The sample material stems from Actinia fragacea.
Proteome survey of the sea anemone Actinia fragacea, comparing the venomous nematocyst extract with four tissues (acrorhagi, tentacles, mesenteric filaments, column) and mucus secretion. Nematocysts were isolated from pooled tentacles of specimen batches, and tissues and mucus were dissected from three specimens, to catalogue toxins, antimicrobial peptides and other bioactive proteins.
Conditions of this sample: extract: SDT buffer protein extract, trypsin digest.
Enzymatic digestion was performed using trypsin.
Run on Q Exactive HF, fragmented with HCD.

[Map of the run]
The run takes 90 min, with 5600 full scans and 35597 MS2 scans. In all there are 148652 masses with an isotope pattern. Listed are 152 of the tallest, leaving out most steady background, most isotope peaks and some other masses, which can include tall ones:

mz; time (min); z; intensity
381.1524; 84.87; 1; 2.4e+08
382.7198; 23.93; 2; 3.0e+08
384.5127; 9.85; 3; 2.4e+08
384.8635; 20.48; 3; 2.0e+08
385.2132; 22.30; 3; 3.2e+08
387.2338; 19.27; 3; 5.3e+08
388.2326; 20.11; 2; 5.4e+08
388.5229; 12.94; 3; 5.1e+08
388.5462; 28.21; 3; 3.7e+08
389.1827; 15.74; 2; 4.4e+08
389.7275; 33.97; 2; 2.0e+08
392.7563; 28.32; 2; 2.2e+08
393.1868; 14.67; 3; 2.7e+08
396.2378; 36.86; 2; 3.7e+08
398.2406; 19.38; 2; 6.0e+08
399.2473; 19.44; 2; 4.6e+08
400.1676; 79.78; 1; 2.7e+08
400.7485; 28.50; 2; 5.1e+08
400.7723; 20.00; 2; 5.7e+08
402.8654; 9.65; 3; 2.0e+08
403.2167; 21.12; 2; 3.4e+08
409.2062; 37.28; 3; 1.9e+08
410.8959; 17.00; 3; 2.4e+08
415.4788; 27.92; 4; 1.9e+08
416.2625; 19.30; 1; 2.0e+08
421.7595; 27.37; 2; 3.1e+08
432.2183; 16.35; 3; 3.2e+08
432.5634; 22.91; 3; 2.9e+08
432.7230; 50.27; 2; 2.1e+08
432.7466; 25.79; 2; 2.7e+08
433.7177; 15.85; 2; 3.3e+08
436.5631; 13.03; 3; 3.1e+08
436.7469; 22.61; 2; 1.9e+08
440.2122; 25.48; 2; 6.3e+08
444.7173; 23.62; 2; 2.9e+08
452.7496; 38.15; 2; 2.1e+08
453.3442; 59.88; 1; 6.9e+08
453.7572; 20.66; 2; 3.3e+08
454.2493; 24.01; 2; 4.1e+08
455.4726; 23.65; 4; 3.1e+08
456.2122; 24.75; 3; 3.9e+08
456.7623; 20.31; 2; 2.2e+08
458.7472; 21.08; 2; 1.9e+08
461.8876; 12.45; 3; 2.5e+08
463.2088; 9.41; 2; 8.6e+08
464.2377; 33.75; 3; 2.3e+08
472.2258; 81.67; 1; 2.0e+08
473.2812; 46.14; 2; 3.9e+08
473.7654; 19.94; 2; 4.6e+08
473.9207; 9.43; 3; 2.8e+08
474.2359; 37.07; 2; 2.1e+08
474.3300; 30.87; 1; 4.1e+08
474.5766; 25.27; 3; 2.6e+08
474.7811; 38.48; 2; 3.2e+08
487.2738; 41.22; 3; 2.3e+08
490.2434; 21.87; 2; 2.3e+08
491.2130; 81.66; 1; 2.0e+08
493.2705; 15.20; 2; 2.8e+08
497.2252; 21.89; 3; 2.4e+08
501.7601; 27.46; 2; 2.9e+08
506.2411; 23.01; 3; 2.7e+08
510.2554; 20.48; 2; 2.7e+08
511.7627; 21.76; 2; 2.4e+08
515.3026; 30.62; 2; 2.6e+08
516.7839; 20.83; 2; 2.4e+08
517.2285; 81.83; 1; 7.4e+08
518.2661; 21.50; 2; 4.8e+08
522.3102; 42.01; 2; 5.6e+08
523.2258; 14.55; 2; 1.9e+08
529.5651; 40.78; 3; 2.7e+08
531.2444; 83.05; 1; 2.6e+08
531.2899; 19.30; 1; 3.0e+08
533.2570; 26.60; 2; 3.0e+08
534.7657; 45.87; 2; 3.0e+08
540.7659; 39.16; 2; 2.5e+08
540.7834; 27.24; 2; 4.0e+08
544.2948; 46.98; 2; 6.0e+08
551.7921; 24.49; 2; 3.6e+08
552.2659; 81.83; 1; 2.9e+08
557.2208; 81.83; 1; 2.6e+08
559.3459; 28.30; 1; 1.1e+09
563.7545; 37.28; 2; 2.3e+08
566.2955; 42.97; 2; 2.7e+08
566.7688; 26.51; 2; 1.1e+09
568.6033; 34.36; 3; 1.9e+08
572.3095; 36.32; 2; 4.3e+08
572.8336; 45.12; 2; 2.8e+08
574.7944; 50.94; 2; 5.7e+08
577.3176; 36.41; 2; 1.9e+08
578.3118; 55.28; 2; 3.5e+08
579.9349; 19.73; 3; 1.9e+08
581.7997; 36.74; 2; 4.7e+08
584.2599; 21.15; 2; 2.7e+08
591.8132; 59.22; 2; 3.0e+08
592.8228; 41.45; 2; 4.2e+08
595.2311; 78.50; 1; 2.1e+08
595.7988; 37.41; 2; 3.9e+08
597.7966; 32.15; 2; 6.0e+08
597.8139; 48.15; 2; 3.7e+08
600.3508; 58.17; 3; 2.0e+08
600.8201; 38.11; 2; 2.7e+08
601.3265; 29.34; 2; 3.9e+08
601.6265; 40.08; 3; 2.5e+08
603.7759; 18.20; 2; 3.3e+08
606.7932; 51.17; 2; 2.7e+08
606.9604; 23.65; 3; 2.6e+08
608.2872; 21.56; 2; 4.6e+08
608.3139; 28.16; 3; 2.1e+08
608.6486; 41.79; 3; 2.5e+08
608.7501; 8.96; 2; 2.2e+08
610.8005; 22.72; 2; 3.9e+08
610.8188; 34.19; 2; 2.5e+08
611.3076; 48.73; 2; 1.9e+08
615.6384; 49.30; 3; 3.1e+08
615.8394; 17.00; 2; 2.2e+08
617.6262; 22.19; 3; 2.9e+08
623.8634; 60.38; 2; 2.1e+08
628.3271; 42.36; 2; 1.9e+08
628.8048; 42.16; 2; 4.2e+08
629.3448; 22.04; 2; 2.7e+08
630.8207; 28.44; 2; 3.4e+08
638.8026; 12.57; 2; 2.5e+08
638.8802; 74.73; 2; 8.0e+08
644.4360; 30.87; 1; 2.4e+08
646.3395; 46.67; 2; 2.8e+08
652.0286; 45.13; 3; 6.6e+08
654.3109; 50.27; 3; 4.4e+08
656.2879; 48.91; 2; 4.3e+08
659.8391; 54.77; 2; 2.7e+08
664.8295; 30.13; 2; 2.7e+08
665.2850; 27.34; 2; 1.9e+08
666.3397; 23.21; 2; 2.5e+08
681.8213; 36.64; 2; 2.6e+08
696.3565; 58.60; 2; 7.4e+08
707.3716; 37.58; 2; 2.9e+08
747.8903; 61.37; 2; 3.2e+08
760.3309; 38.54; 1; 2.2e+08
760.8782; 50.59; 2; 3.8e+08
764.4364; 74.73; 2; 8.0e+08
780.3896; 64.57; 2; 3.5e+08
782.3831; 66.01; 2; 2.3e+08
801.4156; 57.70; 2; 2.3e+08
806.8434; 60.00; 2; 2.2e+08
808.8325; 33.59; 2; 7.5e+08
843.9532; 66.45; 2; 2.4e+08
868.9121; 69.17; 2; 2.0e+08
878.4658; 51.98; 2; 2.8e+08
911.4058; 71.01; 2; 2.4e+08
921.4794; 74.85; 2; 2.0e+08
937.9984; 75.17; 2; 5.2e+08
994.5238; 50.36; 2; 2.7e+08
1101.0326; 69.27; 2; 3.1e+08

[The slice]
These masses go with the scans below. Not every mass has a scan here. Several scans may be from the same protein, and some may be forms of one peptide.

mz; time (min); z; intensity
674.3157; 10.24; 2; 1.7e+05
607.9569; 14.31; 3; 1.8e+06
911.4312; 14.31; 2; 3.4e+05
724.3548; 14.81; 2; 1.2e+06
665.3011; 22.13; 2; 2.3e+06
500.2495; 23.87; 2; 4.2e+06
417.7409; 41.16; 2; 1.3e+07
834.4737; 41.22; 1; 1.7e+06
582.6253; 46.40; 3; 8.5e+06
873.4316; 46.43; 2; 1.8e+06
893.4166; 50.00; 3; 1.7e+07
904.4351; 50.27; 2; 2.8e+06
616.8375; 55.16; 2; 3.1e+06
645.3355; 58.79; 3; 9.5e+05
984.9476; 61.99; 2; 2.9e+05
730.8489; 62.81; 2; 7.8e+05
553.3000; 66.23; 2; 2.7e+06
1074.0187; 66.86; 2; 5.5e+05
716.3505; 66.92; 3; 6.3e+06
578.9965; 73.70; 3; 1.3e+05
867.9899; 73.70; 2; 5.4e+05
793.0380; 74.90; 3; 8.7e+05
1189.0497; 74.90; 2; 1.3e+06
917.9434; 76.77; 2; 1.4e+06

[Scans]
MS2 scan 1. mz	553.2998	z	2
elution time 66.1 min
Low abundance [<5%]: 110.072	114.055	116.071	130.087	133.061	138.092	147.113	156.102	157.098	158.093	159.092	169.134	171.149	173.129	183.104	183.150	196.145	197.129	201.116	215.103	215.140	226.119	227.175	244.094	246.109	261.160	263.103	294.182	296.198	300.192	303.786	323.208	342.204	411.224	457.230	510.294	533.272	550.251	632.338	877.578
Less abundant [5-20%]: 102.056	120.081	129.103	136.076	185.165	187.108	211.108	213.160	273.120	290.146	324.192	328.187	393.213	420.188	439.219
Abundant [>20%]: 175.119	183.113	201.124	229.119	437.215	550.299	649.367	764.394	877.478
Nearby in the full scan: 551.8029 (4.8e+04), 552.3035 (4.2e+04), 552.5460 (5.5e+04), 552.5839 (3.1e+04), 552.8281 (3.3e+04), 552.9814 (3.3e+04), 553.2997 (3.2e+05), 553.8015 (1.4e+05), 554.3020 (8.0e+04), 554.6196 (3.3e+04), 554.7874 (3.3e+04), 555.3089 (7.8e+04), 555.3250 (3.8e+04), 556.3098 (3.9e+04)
Explained peaks: 175.119 [y(1) +R], 290.146 [y(2) +D], 437.215 [y(3) +F], 550.299 [y(4) +L], 649.367 [y(5) +V], 764.394 [y(6) +D], 877.478 [y(7) +L], 229.119 [b(2) +EV], 342.204 [b(3) +L], 457.230 [b(4) +D], 158.093 [y(1)-NH3], 273.120 [y(2)-NH3], 420.188 [y(3)-NH3], 533.272 [y(4)-NH3], 632.338 [y(5)-NH3], 211.108 [b(2)-H2O], 324.192 [b(3)-H2O], 439.219 [b(4)-H2O], 102.056 [a(1)], 201.124 [a(2)], 185.165 [int VL-CO], 187.108 [int DV-CO], 213.160 [int VL], 215.103 [int DV], 261.160 [int LF], 263.103 [int FD], 328.187 [int VLD], 120.081 [Imm-F]
Potential peptides:
1) EVLDVLFDR (99%)

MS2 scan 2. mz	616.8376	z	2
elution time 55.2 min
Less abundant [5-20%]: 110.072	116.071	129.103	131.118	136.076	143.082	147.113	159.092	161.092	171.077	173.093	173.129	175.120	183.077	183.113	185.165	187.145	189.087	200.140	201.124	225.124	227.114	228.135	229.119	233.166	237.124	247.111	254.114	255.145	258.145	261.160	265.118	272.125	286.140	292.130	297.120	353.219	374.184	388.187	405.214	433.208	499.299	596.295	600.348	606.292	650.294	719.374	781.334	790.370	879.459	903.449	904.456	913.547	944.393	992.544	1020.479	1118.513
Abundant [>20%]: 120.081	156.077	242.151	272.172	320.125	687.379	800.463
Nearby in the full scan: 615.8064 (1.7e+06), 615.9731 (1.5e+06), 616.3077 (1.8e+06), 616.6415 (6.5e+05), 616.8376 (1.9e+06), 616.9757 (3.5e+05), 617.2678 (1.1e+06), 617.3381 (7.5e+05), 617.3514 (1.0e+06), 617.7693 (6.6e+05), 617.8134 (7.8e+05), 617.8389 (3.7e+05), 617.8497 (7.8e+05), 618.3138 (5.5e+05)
Explained peaks: 175.120 [y(1) +R], 272.172 [y(2) +P], 499.299 [y(4) +NI], 600.348 [y(5) +T], 687.379 [y(6) +S], 800.463 [y(7) +I], 913.547 [y(8) +L], 320.125 [b(3) +GDF], 433.208 [b(4) +L], 255.145 [y(2)-NH3], 292.130 [a(3)], 405.214 [a(4)], 161.092 [int ST-CO], 171.077 [int ST-H2O], 173.129 [int IS-CO], 183.113 [int IS-H2O], 189.087 [int ST], 200.140 [int NI-CO], 201.124 [int IS], 228.135 [int NI], 233.166 [int FL-CO], 261.160 [int FL], 120.081 [Imm-F]
Potential peptides:
1) GDFLISTNIPR (99%)

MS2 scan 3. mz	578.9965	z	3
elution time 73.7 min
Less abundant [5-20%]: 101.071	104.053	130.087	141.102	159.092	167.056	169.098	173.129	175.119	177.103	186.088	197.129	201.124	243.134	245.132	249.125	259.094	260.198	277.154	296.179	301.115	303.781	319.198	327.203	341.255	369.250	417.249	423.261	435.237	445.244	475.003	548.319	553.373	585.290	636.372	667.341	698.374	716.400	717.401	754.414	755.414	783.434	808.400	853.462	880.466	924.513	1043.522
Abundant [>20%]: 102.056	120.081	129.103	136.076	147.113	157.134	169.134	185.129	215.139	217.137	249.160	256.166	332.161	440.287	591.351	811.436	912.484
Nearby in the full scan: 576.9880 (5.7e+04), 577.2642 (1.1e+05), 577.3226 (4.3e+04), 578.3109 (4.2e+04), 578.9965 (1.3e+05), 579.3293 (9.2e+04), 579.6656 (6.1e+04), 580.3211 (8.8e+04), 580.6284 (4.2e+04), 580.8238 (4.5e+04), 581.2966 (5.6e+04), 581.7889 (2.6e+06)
Explained peaks: 147.113 [y(1) +K], 260.198 [y(2) +I], 423.261 [y(3) +Y], 591.351 [y(5) +PA], 296.179 [y(5)++], 754.414 [y(6) +Y], 811.436 [y(7) +G], 924.513 [y(8) +I], 185.129 [b(2) +AL], 256.166 [b(3) +A], 369.250 [b(4) +I], 440.287 [b(5) +A], 553.373 [b(6) +I], 129.103 [y(1)-H2O], 130.087 [y(1)-NH3], 157.134 [a(2)], 341.255 [a(4)], 141.102 [int PA-CO], 169.098 [int PA], 215.139 [int IE-CO], 243.134 [int IE], 249.160 [int YI-CO], 259.094 [int EE], 277.154 [int YI], 332.161 [int YPA], 445.244 [int PAYI], 102.056 [Imm-E], 136.076 [Imm-Y]
Potential peptides:
1) ALAIAIEEIGYPAYIK (99%)

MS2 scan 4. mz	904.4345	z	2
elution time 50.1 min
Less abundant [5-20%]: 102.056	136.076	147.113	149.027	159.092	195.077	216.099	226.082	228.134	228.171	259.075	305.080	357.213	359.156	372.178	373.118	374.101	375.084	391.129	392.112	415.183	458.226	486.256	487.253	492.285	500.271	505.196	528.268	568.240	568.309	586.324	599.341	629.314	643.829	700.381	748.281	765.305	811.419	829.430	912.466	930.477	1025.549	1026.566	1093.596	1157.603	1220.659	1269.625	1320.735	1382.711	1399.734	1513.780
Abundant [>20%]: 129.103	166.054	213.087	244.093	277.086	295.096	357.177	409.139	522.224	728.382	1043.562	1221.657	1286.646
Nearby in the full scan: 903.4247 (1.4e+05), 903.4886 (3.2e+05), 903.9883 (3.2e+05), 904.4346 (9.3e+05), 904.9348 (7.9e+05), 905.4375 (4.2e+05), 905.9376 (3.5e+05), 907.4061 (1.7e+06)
Explained peaks: 166.054 [y(1) +M[+15.9949]], 295.096 [y(2) +E], 409.139 [y(3) +N], 522.224 [y(4) +L], 765.305 [y(6) +NE], 228.171 [b(2) +VK], 357.213 [b(3) +E], 486.256 [b(4) +E], 599.341 [b(5) +L], 728.382 [b(6) +E], 829.430 [b(7) +T], 930.477 [b(8) +T], 1043.562 [b(9) +L], 1157.603 [b(10) +N], 1286.646 [b(11) +E], 643.829 [b(11)++], 1399.734 [b(12) +L], 1513.780 [b(13) +N], 277.086 [y(2)-H2O], 391.129 [y(3)-H2O], 392.112 [y(3)-NH3], 458.226 [y(4)-CH4SO], 505.196 [y(4)-NH3], 748.281 [y(6)-NH3], 811.419 [b(7)-H2O], 912.466 [b(8)-H2O], 1025.549 [b(9)-H2O], 1269.625 [b(11)-NH3], 1382.711 [b(12)-NH3], 216.099 [int NE-CO], 226.082 [int NE-H2O], 228.134 [int LN], 244.093 [int NE], 357.177 [int LNE], 372.178 [int EEL], 500.271 [int KEEL], 102.056 [Imm-E]
Potential peptides:
1) VKEELETTLNELNEM[+15.9949] (98%)

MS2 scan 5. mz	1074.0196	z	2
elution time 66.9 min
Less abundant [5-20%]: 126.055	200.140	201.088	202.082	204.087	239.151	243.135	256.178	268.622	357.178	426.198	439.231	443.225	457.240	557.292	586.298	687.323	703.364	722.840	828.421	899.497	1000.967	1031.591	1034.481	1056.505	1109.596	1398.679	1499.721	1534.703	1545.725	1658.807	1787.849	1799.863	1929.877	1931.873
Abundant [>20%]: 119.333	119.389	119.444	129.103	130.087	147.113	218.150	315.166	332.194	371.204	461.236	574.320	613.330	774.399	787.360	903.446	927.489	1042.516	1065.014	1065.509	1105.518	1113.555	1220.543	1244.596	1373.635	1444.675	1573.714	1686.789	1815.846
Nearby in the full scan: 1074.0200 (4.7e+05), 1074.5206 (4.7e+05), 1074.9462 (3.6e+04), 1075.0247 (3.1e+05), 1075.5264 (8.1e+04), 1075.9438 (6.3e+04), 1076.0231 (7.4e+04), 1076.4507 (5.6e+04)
Explained peaks: 147.113 [y(1) +K], 218.150 [y(2) +A], 332.194 [y(3) +N], 461.236 [y(4) +E], 574.320 [y(5) +L], 703.364 [y(6) +E], 774.399 [y(7) +A], 903.446 [y(8) +E], 1034.481 [y(9) +M], 1105.518 [y(10) +A], 1220.543 [y(11) +D], 1534.703 [y(14) +SQV], 256.178 [b(2) +VR], 371.204 [b(3) +D], 613.330 [b(5) +LE], 828.421 [b(7) +SQ], 927.489 [b(8) +V], 1042.516 [b(9) +D], 1113.555 [b(10) +A], 1244.596 [b(11) +M], 1373.635 [b(12) +E], 687.323 [b(12)++], 1444.675 [b(13) +A], 722.840 [b(13)++], 1573.714 [b(14) +E], 787.360 [b(14)++], 1686.789 [b(15) +L], 1815.846 [b(16) +E], 1929.877 [b(17) +N], 1000.967 [b(18)++ +A], 129.103 [y(1)-H2O], 130.087 [y(1)-NH3], 200.140 [y(2)-H2O], 315.166 [y(3)-NH3], 443.225 [y(4)-H2O], 557.292 [y(5)-NH3], 239.151 [b(2)-NH3], 899.497 [a(8)], 1545.725 [a(14)], 1658.807 [a(15)], 1787.849 [a(16)], 1065.014 [p-H2O++], 1065.509 [p-NH3++], 201.088 [int EA], 243.135 [int LE], 357.178 [int LEN]
Potential peptides:
1) VRDLESQVDAMEAELENAK (99%)

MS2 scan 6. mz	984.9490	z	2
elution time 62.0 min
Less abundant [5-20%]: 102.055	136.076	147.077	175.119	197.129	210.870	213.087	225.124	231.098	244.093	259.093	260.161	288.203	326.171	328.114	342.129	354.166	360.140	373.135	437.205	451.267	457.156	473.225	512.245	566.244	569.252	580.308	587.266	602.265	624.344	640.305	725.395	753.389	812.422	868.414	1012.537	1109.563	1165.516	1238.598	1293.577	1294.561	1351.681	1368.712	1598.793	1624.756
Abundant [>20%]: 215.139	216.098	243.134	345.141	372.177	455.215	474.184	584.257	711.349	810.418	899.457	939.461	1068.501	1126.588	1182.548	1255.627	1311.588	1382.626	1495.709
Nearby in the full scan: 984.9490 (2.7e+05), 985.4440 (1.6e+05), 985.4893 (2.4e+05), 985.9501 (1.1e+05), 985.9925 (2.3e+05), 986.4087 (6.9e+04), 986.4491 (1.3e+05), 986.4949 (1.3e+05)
Explained peaks: 175.119 [y(1) +R], 288.203 [y(2) +L], 451.267 [y(3) +Y], 580.308 [y(4) +E], 711.349 [y(5) +M], 810.418 [y(6) +V], 939.461 [y(7) +E], 1068.501 [y(8) +E], 1182.548 [y(9) +N], 1311.588 [y(10) +E], 1382.626 [y(11) +A], 1495.709 [y(12) +L], 1624.756 [y(13) +E], 216.098 [b(2) +TN], 345.141 [b(3) +E], 474.184 [b(4) +E], 587.266 [b(5) +L], 1165.516 [y(9)-NH3], 1293.577 [y(10)-H2O], 1294.561 [y(10)-NH3], 328.114 [b(3)-NH3], 457.156 [b(4)-NH3], 569.252 [b(5)-H2O], 215.139 [int EL-CO], 225.124 [int EL-H2O], 231.098 [int EE-CO], 243.134 [int EL], 244.093 [int NE], 259.093 [int EE], 354.166 [int EEL-H2O], 372.177 [int EEL], 373.135 [int NEE], 102.055 [Imm-E], 136.076 [Imm-Y]
Potential peptides:
1) TNEELAENEEVMEYLR (99%)

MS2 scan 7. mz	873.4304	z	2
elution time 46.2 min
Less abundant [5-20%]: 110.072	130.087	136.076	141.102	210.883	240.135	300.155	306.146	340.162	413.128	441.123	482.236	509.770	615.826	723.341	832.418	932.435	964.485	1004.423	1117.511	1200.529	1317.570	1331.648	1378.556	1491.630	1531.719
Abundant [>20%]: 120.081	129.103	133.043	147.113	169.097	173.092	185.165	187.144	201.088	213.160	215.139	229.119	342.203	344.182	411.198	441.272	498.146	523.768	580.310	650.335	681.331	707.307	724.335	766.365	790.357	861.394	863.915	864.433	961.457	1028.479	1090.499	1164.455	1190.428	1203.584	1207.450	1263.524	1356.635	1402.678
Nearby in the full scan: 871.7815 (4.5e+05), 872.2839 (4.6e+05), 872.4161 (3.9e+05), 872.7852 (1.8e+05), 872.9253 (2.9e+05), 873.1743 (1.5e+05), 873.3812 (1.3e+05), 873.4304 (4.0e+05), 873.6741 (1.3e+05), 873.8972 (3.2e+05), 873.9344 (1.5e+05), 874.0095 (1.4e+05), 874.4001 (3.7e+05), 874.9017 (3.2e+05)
Explained peaks: 147.113 [y(1) +K], 832.418 [y(7)], 961.457 [y(8) +E], 1090.499 [y(9) +E], 1203.584 [y(10) +L], 1331.648 [y(11) +Q], 1402.678 [y(12) +A], 1531.719 [y(13) +E], 766.365 [y(13)++], 215.139 [b(2) +TL], 344.182 [b(3) +E], 129.103 [y(1)-H2O], 130.087 [y(1)-NH3], 187.144 [a(2)], 864.433 [p-H2O++]
Potential peptides:
1) TLEAQLEEAEERAEK (99%)

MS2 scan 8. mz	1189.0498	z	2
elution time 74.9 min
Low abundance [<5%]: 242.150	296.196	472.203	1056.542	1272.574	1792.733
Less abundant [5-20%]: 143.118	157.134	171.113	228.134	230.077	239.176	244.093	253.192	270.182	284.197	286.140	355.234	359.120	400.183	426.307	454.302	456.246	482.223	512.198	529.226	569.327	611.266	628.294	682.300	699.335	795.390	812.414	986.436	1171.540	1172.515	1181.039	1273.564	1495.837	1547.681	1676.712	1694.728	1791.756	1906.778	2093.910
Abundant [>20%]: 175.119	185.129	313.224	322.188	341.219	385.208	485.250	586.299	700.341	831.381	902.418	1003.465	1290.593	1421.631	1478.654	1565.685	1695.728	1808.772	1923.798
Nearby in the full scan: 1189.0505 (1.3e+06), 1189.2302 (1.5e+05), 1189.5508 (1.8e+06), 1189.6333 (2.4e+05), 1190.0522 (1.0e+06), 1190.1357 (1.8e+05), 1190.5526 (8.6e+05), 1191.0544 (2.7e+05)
Explained peaks: 175.119 [y(1) +R], 322.188 [y(2) +F], 485.250 [y(3) +Y], 586.299 [y(4) +T], 700.341 [y(5) +N], 831.381 [y(6) +M], 902.418 [y(7) +A], 1003.465 [y(8) +T], 1290.593 [y(10) +TW], 1421.631 [y(11) +M], 1478.654 [y(12) +G], 1565.685 [y(13) +S], 1694.728 [y(14) +E], 1808.772 [y(15) +N], 1923.798 [y(16) +D], 2093.910 [y(18) +GI], 185.129 [b(2) +IA], 284.197 [b(3) +V], 341.219 [b(4) +G], 454.302 [b(5) +I], 569.327 [b(6) +D], 812.414 [b(8) +NE], 986.436 [y(8)-NH3], 1172.515 [y(9)-NH3], 1272.574 [y(10)-H2O], 1273.564 [y(10)-NH3], 1547.681 [y(13)-H2O], 1676.712 [y(14)-H2O], 1791.756 [y(15)-NH3], 1906.778 [y(16)-NH3], 795.390 [b(8)-NH3], 157.134 [a(2)], 313.224 [a(4)], 426.307 [a(5)], 143.118 [int AV-CO], 171.113 [int AV], 228.134 [int AVG], 230.077 [int DN], 244.093 [int NE], 270.182 [int VGI], 286.140 [int GID], 359.120 [int DNE], 385.208 [int VGID], 400.183 [int GIDN], 472.203 [int IDNE], 1695.728 [y(14) iso1]
Potential peptides:
1) IAVGIDNESGMTWTAMNTYFR (99%)

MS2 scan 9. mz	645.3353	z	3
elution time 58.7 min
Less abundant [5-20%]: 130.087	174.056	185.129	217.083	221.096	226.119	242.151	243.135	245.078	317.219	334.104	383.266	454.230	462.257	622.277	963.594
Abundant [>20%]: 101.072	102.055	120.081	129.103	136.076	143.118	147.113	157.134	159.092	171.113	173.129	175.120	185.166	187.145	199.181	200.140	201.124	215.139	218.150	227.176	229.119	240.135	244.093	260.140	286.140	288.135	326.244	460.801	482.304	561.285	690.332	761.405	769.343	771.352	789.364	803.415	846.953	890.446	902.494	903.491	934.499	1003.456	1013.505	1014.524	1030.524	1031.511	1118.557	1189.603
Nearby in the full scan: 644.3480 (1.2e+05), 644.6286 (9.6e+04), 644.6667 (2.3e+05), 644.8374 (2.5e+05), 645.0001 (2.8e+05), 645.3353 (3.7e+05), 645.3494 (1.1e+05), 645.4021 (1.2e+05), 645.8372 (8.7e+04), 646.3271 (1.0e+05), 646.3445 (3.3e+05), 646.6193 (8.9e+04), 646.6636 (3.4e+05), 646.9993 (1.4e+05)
Explained peaks: none made
Potential peptides: unidentified

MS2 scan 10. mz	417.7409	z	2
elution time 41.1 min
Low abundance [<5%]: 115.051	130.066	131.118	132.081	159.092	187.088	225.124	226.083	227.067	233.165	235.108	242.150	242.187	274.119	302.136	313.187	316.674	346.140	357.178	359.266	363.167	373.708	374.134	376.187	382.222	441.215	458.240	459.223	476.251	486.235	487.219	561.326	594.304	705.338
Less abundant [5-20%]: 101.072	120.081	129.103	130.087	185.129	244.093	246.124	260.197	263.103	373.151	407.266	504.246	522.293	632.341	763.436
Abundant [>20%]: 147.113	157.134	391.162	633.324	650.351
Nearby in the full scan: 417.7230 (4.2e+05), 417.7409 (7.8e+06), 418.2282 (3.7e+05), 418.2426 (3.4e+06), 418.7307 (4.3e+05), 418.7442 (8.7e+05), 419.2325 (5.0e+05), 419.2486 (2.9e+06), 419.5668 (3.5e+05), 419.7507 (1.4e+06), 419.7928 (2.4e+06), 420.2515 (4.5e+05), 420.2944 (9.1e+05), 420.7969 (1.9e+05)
Explained peaks: 147.113 [y(1) +K], 260.197 [y(2) +I], 407.266 [y(3) +F], 522.293 [y(4) +D], 650.351 [y(5) +Q], 763.436 [y(6) +L], 382.222 [y(6)++], 185.129 [b(2) +AL], 313.187 [b(3) +Q], 129.103 [y(1)-H2O], 130.087 [y(1)-NH3], 242.187 [y(2)-H2O], 632.341 [y(5)-H2O], 633.324 [y(5)-NH3], 316.674 [y(5)-H2O++], 373.708 [y(6)-NH3++], 157.134 [a(2)], 235.108 [int DF-CO], 242.150 [int LQ], 244.093 [int QD], 263.103 [int DF], 357.178 [int LQD], 376.187 [int DFI], 391.162 [int QDF], 504.246 [int LQDF], 101.072 [Imm-Q], 120.081 [Imm-F]
Potential peptides:
1) ALQDFIK (99%)

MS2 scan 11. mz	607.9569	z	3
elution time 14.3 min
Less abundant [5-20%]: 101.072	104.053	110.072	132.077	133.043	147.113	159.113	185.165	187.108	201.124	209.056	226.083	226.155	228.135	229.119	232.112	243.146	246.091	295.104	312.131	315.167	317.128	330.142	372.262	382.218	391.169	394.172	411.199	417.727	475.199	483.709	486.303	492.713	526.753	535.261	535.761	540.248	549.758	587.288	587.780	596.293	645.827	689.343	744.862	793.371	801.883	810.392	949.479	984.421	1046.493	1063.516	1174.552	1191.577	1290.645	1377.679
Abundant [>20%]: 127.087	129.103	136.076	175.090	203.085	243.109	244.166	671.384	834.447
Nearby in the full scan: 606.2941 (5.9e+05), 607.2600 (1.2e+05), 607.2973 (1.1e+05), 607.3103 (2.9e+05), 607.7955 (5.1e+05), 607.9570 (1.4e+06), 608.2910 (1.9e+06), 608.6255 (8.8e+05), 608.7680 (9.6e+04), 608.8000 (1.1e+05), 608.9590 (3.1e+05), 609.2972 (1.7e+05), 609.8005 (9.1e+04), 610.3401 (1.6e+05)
Explained peaks: 147.113 [y(1) +K], 244.166 [y(2) +P], 372.262 [y(3) +K], 486.303 [y(4) +N], 671.384 [y(6) +GQ], 834.447 [y(7) +Y], 417.727 [y(7)++], 949.479 [y(8) +D], 1063.516 [y(9) +N], 1191.577 [y(10) +Q], 596.293 [y(10)++], 1290.645 [y(11) +V], 645.827 [y(11)++], 1377.679 [y(12) +S], 689.343 [y(12)++], 810.392 [y(14)++ +NQ], 203.085 [b(2) +AM], 317.128 [b(3) +N], 129.103 [y(1)-H2O], 226.155 [y(2)-H2O], 1046.493 [y(9)-NH3], 1174.552 [y(10)-NH3], 587.288 [y(10)-H2O++], 587.780 [y(10)-NH3++], 744.862 [y(13)-NH3++], 801.883 [y(14)-NH3++], 175.090 [a(2)], 159.113 [int SV-CO], 187.108 [int SV], 228.135 [int VQ], 243.109 [int NQ], 243.146 [int NK], 246.091 [int MN], 312.131 [int NQS-H2O], 315.167 [int QSV], 330.142 [int NQS], 101.072 [Imm-Q], 104.053 [Imm-M], 136.076 [Imm-Y]
Potential peptides:
1) AMNQSVQNDYGQNKPK (99%)

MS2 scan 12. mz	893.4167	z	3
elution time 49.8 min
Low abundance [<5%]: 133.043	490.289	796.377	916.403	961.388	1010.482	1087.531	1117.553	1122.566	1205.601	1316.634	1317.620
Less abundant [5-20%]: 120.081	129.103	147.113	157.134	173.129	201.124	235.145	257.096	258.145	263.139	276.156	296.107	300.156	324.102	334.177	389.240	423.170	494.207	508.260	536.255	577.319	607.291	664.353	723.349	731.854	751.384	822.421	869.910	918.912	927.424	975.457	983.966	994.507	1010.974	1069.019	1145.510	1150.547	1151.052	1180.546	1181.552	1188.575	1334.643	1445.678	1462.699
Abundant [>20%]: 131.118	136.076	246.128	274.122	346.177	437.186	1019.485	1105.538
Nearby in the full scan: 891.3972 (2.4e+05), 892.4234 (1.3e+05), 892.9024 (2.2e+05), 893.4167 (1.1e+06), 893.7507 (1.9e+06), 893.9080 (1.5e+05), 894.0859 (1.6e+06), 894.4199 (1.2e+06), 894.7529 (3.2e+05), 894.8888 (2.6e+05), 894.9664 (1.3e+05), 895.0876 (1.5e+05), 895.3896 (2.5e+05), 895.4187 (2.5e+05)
Explained peaks: none made
Potential peptides: unknown

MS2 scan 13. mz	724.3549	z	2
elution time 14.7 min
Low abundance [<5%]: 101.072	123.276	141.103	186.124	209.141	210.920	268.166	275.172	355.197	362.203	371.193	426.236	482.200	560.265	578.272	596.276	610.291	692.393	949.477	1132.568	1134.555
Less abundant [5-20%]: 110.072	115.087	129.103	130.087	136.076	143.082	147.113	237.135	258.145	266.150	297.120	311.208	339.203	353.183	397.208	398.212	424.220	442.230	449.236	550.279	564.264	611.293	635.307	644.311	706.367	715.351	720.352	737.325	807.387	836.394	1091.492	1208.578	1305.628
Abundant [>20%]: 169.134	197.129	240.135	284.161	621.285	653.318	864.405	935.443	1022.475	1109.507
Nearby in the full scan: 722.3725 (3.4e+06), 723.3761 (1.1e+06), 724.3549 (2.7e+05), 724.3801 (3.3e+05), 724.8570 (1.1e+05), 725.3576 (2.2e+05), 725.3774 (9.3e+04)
Explained peaks: 147.113 [y(1) +K], 737.325 [y(7)], 836.394 [y(8) +V], 949.477 [y(9) +L], 1134.555 [y(11) +GQ], 129.103 [y(1)-H2O], 130.087 [y(1)-NH3], 297.120 [b(3)-NH3], 482.200 [b(5)-NH3], 101.072 [a(1)], 715.351 [p-H2O++]
Potential peptides:
1) QGQGQLVTC[+57.0215]SGANK (80%)
2) something else (20%)

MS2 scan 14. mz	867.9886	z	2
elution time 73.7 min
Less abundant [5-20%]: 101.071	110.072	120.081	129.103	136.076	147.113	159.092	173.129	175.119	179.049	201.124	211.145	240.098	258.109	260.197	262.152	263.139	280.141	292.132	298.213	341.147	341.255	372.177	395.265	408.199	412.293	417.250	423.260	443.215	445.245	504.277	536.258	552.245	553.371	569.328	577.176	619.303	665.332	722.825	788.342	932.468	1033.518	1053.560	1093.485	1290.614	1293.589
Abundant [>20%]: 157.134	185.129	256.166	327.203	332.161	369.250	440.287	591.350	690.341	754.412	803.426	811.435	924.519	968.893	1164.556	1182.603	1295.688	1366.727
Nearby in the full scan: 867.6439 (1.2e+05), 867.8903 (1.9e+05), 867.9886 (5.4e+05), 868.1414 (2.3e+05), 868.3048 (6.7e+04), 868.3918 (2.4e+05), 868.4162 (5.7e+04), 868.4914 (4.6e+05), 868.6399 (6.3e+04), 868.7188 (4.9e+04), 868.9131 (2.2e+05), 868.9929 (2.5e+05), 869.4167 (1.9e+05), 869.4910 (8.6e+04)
Same neutral mass as scan 3, at another charge and at about the same time. Shared peaks include scan 3's b(6), y(1), y(2), y(3), y(5), y(6), y(7) and y(8).
Explained peaks: 147.113 [y(1) +K], 260.197 [y(2) +I], 423.260 [y(3) +Y], 591.350 [y(5) +PA], 754.412 [y(6) +Y], 811.435 [y(7) +G], 924.519 [y(8) +I], 1053.560 [y(9) +E], 1182.603 [y(10) +E], 1295.688 [y(11) +I], 1366.727 [y(12) +A], 185.129 [b(2) +AL], 256.166 [b(3) +A], 369.250 [b(4) +I], 440.287 [b(5) +A], 553.371 [b(6) +I], 129.103 [y(1)-H2O], 157.134 [a(2)], 341.255 [a(4)], 412.293 [a(5)], 298.213 [int LAI], 332.161 [int YPA], 372.177 [int IEE], 443.215 [int AIEE], 445.245 [int PAYI], 136.076 [Imm-Y]
Potential peptides:
1) ALAIAIEEIGYPAYIK (99%)

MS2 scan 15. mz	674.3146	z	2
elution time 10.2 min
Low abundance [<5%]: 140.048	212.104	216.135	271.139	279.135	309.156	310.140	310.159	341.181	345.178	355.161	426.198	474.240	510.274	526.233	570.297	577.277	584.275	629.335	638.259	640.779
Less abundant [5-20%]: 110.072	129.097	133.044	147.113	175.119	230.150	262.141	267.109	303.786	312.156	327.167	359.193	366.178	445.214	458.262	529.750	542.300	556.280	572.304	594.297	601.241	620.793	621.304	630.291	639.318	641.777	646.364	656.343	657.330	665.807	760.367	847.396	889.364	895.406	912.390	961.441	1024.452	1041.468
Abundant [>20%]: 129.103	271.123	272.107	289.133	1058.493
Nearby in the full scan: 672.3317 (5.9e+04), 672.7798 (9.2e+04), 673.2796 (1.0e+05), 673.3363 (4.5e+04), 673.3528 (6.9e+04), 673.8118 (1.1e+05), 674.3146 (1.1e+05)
Explained peaks: 147.113 [y(1) +K], 262.141 [y(2) +D], 458.262 [y(4) +PV], 572.304 [y(5) +N], 760.367 [y(7) +GM], 847.396 [y(8) +S], 961.441 [y(9) +N], 1058.493 [y(10) +P], 529.750 [y(10)++], 289.133 [b(2) +C[+57.0215]K], 889.364 [b(8)], 129.103 [y(1)-H2O], 1041.468 [y(10)-NH3], 271.123 [b(2)-H2O], 272.107 [b(2)-NH3], 133.044 [a(1)], 312.156 [int PVD], 426.198 [int NPVD], 601.241 [int PNSGMN]
Potential peptides:
1) C[+57.0215]KPNSGMNPVDK selected as M+1 (99%)

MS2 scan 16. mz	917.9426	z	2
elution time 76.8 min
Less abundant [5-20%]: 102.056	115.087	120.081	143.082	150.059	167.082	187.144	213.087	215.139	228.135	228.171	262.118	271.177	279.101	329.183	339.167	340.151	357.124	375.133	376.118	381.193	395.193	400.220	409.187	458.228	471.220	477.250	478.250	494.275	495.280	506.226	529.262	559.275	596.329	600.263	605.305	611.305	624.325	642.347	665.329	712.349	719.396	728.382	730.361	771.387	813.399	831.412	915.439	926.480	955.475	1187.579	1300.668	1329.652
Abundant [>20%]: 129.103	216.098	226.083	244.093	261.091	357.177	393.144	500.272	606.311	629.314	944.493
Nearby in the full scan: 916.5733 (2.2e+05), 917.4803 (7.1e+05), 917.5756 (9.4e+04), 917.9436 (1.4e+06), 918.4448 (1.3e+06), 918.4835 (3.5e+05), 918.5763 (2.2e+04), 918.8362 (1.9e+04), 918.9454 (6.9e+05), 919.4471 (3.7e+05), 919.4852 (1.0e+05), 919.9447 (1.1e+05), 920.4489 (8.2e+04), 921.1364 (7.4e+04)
Explained peaks: 150.059 [y(1) +M], 279.101 [y(2) +E], 393.144 [y(3) +N], 506.226 [y(4) +L], 143.082 [b(1) +[+43.0058]-V], 271.177 [b(2) +K], 400.220 [b(3) +E], 529.262 [b(4) +E], 642.347 [b(5) +L], 771.387 [b(6) +E], 1329.652 [b(11)], 665.329 [b(11)++], 261.091 [y(2)-H2O], 375.133 [y(3)-H2O], 376.118 [y(3)-NH3], 955.475 [b(8)-H2O], 115.087 [a(1)], 329.183 [int TLN], 339.167 [int LNE-H2O], 357.177 [int LNE], 458.228 [int TLNE], 471.220 [int NELN], 500.272 [int KEEL], 102.056 [Imm-E]
Potential peptides:
1) [+43.0058]-VKEELETTLNELNEM (90%)

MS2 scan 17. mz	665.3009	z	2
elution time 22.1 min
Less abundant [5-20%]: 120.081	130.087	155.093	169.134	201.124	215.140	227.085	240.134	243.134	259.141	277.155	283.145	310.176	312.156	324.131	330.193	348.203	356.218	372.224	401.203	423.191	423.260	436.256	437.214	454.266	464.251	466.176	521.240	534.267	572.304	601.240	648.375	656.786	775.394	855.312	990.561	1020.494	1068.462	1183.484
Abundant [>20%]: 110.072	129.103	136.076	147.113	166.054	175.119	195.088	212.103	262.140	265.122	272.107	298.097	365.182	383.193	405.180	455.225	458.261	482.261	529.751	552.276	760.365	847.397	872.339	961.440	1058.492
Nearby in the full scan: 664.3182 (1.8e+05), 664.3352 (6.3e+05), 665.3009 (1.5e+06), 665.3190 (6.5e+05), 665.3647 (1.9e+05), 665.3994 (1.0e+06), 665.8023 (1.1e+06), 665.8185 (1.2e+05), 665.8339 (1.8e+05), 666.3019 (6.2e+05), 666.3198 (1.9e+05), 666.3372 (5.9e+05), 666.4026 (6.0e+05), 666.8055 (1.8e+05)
Explained peaks: 147.113 [y(1) +K], 262.140 [y(2) +D], 458.261 [y(4) +PV], 572.304 [y(5) +N], 760.365 [y(7) +GM], 847.397 [y(8) +S], 961.440 [y(9) +N], 1058.492 [y(10) +P], 529.751 [y(10)++], 272.107 [b(2) +C[+39.9949]K], 872.339 [b(8)], 1068.462 [b(10) +PV], 1183.484 [b(11) +D], 129.103 [y(1)-H2O], 130.087 [y(1)-NH3], 521.240 [y(10)-NH3++], 466.176 [b(4)-NH3], 855.312 [b(8)-NH3], 656.786 [p-NH3++], 312.156 [int PVD], 601.240 [int PNSGMN]
Potential peptides:
1) C[+39.9949]KPNSGMNPVDK (75%)
2) something else (25%)

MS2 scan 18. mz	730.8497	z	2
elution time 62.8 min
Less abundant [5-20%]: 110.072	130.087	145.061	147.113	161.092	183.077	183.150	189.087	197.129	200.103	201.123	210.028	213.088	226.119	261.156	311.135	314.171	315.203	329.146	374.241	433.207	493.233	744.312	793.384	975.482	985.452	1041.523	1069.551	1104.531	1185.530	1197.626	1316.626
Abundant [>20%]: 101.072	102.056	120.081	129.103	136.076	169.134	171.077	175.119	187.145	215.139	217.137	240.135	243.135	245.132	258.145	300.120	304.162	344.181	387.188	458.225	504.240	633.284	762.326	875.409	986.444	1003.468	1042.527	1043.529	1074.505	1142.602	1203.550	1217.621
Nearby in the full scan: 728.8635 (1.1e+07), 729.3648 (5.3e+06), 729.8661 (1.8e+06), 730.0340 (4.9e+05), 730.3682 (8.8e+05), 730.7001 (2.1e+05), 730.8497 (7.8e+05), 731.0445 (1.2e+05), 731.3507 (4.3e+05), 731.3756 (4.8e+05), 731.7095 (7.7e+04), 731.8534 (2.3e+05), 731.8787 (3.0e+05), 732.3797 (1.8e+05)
Explained peaks: 175.119 [y(1) +R], 304.162 [y(2) +E], 433.207 [y(3) +E], 504.240 [y(4) +A], 633.284 [y(5) +E], 762.326 [y(6) +E], 875.409 [y(7) +L], 1003.468 [y(8) +Q], 1074.505 [y(9) +A], 1203.550 [y(10) +E], 1316.626 [y(11) +L], 145.061 [b(1) +[+43.0058]-T], 258.145 [b(2) +L], 387.188 [b(3) +E], 458.225 [b(4) +A], 744.312 [y(6)-H2O], 985.452 [y(8)-H2O], 986.444 [y(8)-NH3], 493.233 [y(8)-H2O++], 1185.530 [y(10)-H2O], 240.135 [b(2)-H2O], 200.103 [int AQ], 215.139 [int LE-CO], 243.135 [int LE], 311.135 [int EAQ-H2O], 314.171 [int LEA], 329.146 [int EAQ], 101.072 [Imm-Q], 102.056 [Imm-E]
Potential peptides:
1) [+43.0058]-TLEAQLEEAEER (90%)

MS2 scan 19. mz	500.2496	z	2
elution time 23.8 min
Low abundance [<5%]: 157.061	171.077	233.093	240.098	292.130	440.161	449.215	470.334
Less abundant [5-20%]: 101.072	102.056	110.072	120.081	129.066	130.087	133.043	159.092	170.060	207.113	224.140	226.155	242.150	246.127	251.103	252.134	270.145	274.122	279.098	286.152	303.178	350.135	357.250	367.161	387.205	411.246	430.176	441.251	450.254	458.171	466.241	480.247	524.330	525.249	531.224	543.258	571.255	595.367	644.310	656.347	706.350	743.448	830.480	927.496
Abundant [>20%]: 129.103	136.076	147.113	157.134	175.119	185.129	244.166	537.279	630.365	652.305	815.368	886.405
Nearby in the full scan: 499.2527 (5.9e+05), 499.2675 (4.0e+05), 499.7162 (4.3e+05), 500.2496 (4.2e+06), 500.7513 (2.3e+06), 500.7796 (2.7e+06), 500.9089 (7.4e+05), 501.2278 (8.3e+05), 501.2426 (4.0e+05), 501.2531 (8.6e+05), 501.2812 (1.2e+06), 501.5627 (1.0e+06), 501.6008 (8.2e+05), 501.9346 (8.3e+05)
Explained peaks: 175.119 [y(1) +R], 303.178 [y(2) +Q], 466.241 [y(3) +Y], 537.279 [y(4) +A], 652.305 [y(5) +D], 815.368 [y(6) +Y], 886.405 [y(7) +A], 185.129 [b(2) +LA], 286.152 [y(2)-NH3], 449.215 [y(3)-NH3], 157.134 [a(2)], 251.103 [int YD-CO], 279.098 [int YD], 292.130 [int YQ], 350.135 [int AYD], 101.072 [Imm-Q], 136.076 [Imm-Y]
Potential peptides:
1) LAYDAYQR (99%)

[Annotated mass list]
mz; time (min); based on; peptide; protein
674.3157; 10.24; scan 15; C[+57.0215]KPNSGMNPVDK selected as M+1; Endothelin-converting enzyme 1-like isoform X1 (A0A6P8IU97)
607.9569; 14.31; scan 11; AMNQSVQNDYGQNKPK; Tetraspanin (A0A6P8IWL4)
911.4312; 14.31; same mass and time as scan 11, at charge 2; AMNQSVQNDYGQNKPK; Tetraspanin (A0A6P8IWL4)
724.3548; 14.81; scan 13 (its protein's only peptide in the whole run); QGQGQLVTC[+57.0215]SGANK (uncertain); DNA damage-binding protein 1-like (A0A6P8HA27), if the peptide is right (rests on one peptide)
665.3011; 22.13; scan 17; C[+39.9949]KPNSGMNPVDK (uncertain); Endothelin-converting enzyme 1-like isoform X1 (A0A6P8IU97), if the peptide is right
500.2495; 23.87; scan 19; LAYDAYQR; Endothelin-converting enzyme 1-like isoform X1 (A0A6P8IU97)
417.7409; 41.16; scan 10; ALQDFIK; Tetraspanin (A0A6P8IWL4)
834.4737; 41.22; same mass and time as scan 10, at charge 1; ALQDFIK; Tetraspanin (A0A6P8IWL4)
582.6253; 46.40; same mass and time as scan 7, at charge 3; TLEAQLEEAEERAEK; Tropomyosin-like (A0A6P8IPS3)
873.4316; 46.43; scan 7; TLEAQLEEAEERAEK; Tropomyosin-like (A0A6P8IPS3)
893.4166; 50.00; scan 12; unlabelled; -
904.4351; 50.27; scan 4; VKEELETTLNELNEM[+15.9949]; Tropomyosin-like (A0A6P8IPS3)
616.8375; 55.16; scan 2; GDFLISTNIPR; Endothelin-converting enzyme 1-like isoform X1 (A0A6P8IU97)
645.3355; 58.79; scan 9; unlabelled; -
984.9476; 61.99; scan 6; TNEELAENEEVMEYLR; Uncharacterized protein LOC116287357 (A0A6P8H0D8)
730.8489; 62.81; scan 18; [+43.0058]-TLEAQLEEAEER; Tropomyosin-like (A0A6P8IPS3)
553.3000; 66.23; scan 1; EVLDVLFDR; a variant or close relative of Endothelin-converting enzyme 1-like isoform X1 (A0A6P8IU97)
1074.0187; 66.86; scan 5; VRDLESQVDAMEAELENAK; Tropomyosin-like (A0A6P8IPS3)
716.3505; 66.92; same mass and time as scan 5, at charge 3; VRDLESQVDAMEAELENAK; Tropomyosin-like (A0A6P8IPS3)
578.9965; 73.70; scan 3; ALAIAIEEIGYPAYIK; Endothelin-converting enzyme 1-like isoform X1 (A0A6P8IU97)
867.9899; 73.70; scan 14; ALAIAIEEIGYPAYIK; Endothelin-converting enzyme 1-like isoform X1 (A0A6P8IU97)
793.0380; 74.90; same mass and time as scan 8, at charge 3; IAVGIDNESGMTWTAMNTYFR; Cytolysin tenebrosin-B (P30834)
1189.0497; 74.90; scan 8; IAVGIDNESGMTWTAMNTYFR; Cytolysin tenebrosin-B (P30834)
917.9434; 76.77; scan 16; [+43.0058]-VKEELETTLNELNEM; Tropomyosin-like (A0A6P8IPS3)

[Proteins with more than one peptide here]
- Scans 1, 2, 3, 14, 15 and 19: 5 peptides of Endothelin-converting enzyme 1-like isoform X1 (LOC116304220, A0A6P8IU97, Actinia tenebrosa) or of its close relatives. Scan 17 may belong here too.
- Scans 4, 5, 7, 16 and 18: 4 peptides of Tropomyosin-like (LOC116303629, A0A6P8IPS3, Actinia tenebrosa). These scans cover residues 185-199, 204-222 and 228-242 of its 242 residues.
- Scans 10 and 11: 2 peptides of Tetraspanin (LOC116305692, A0A6P8IWL4, Actinia tenebrosa). These scans cover residues 119-134 and 193-199 of its 235 residues.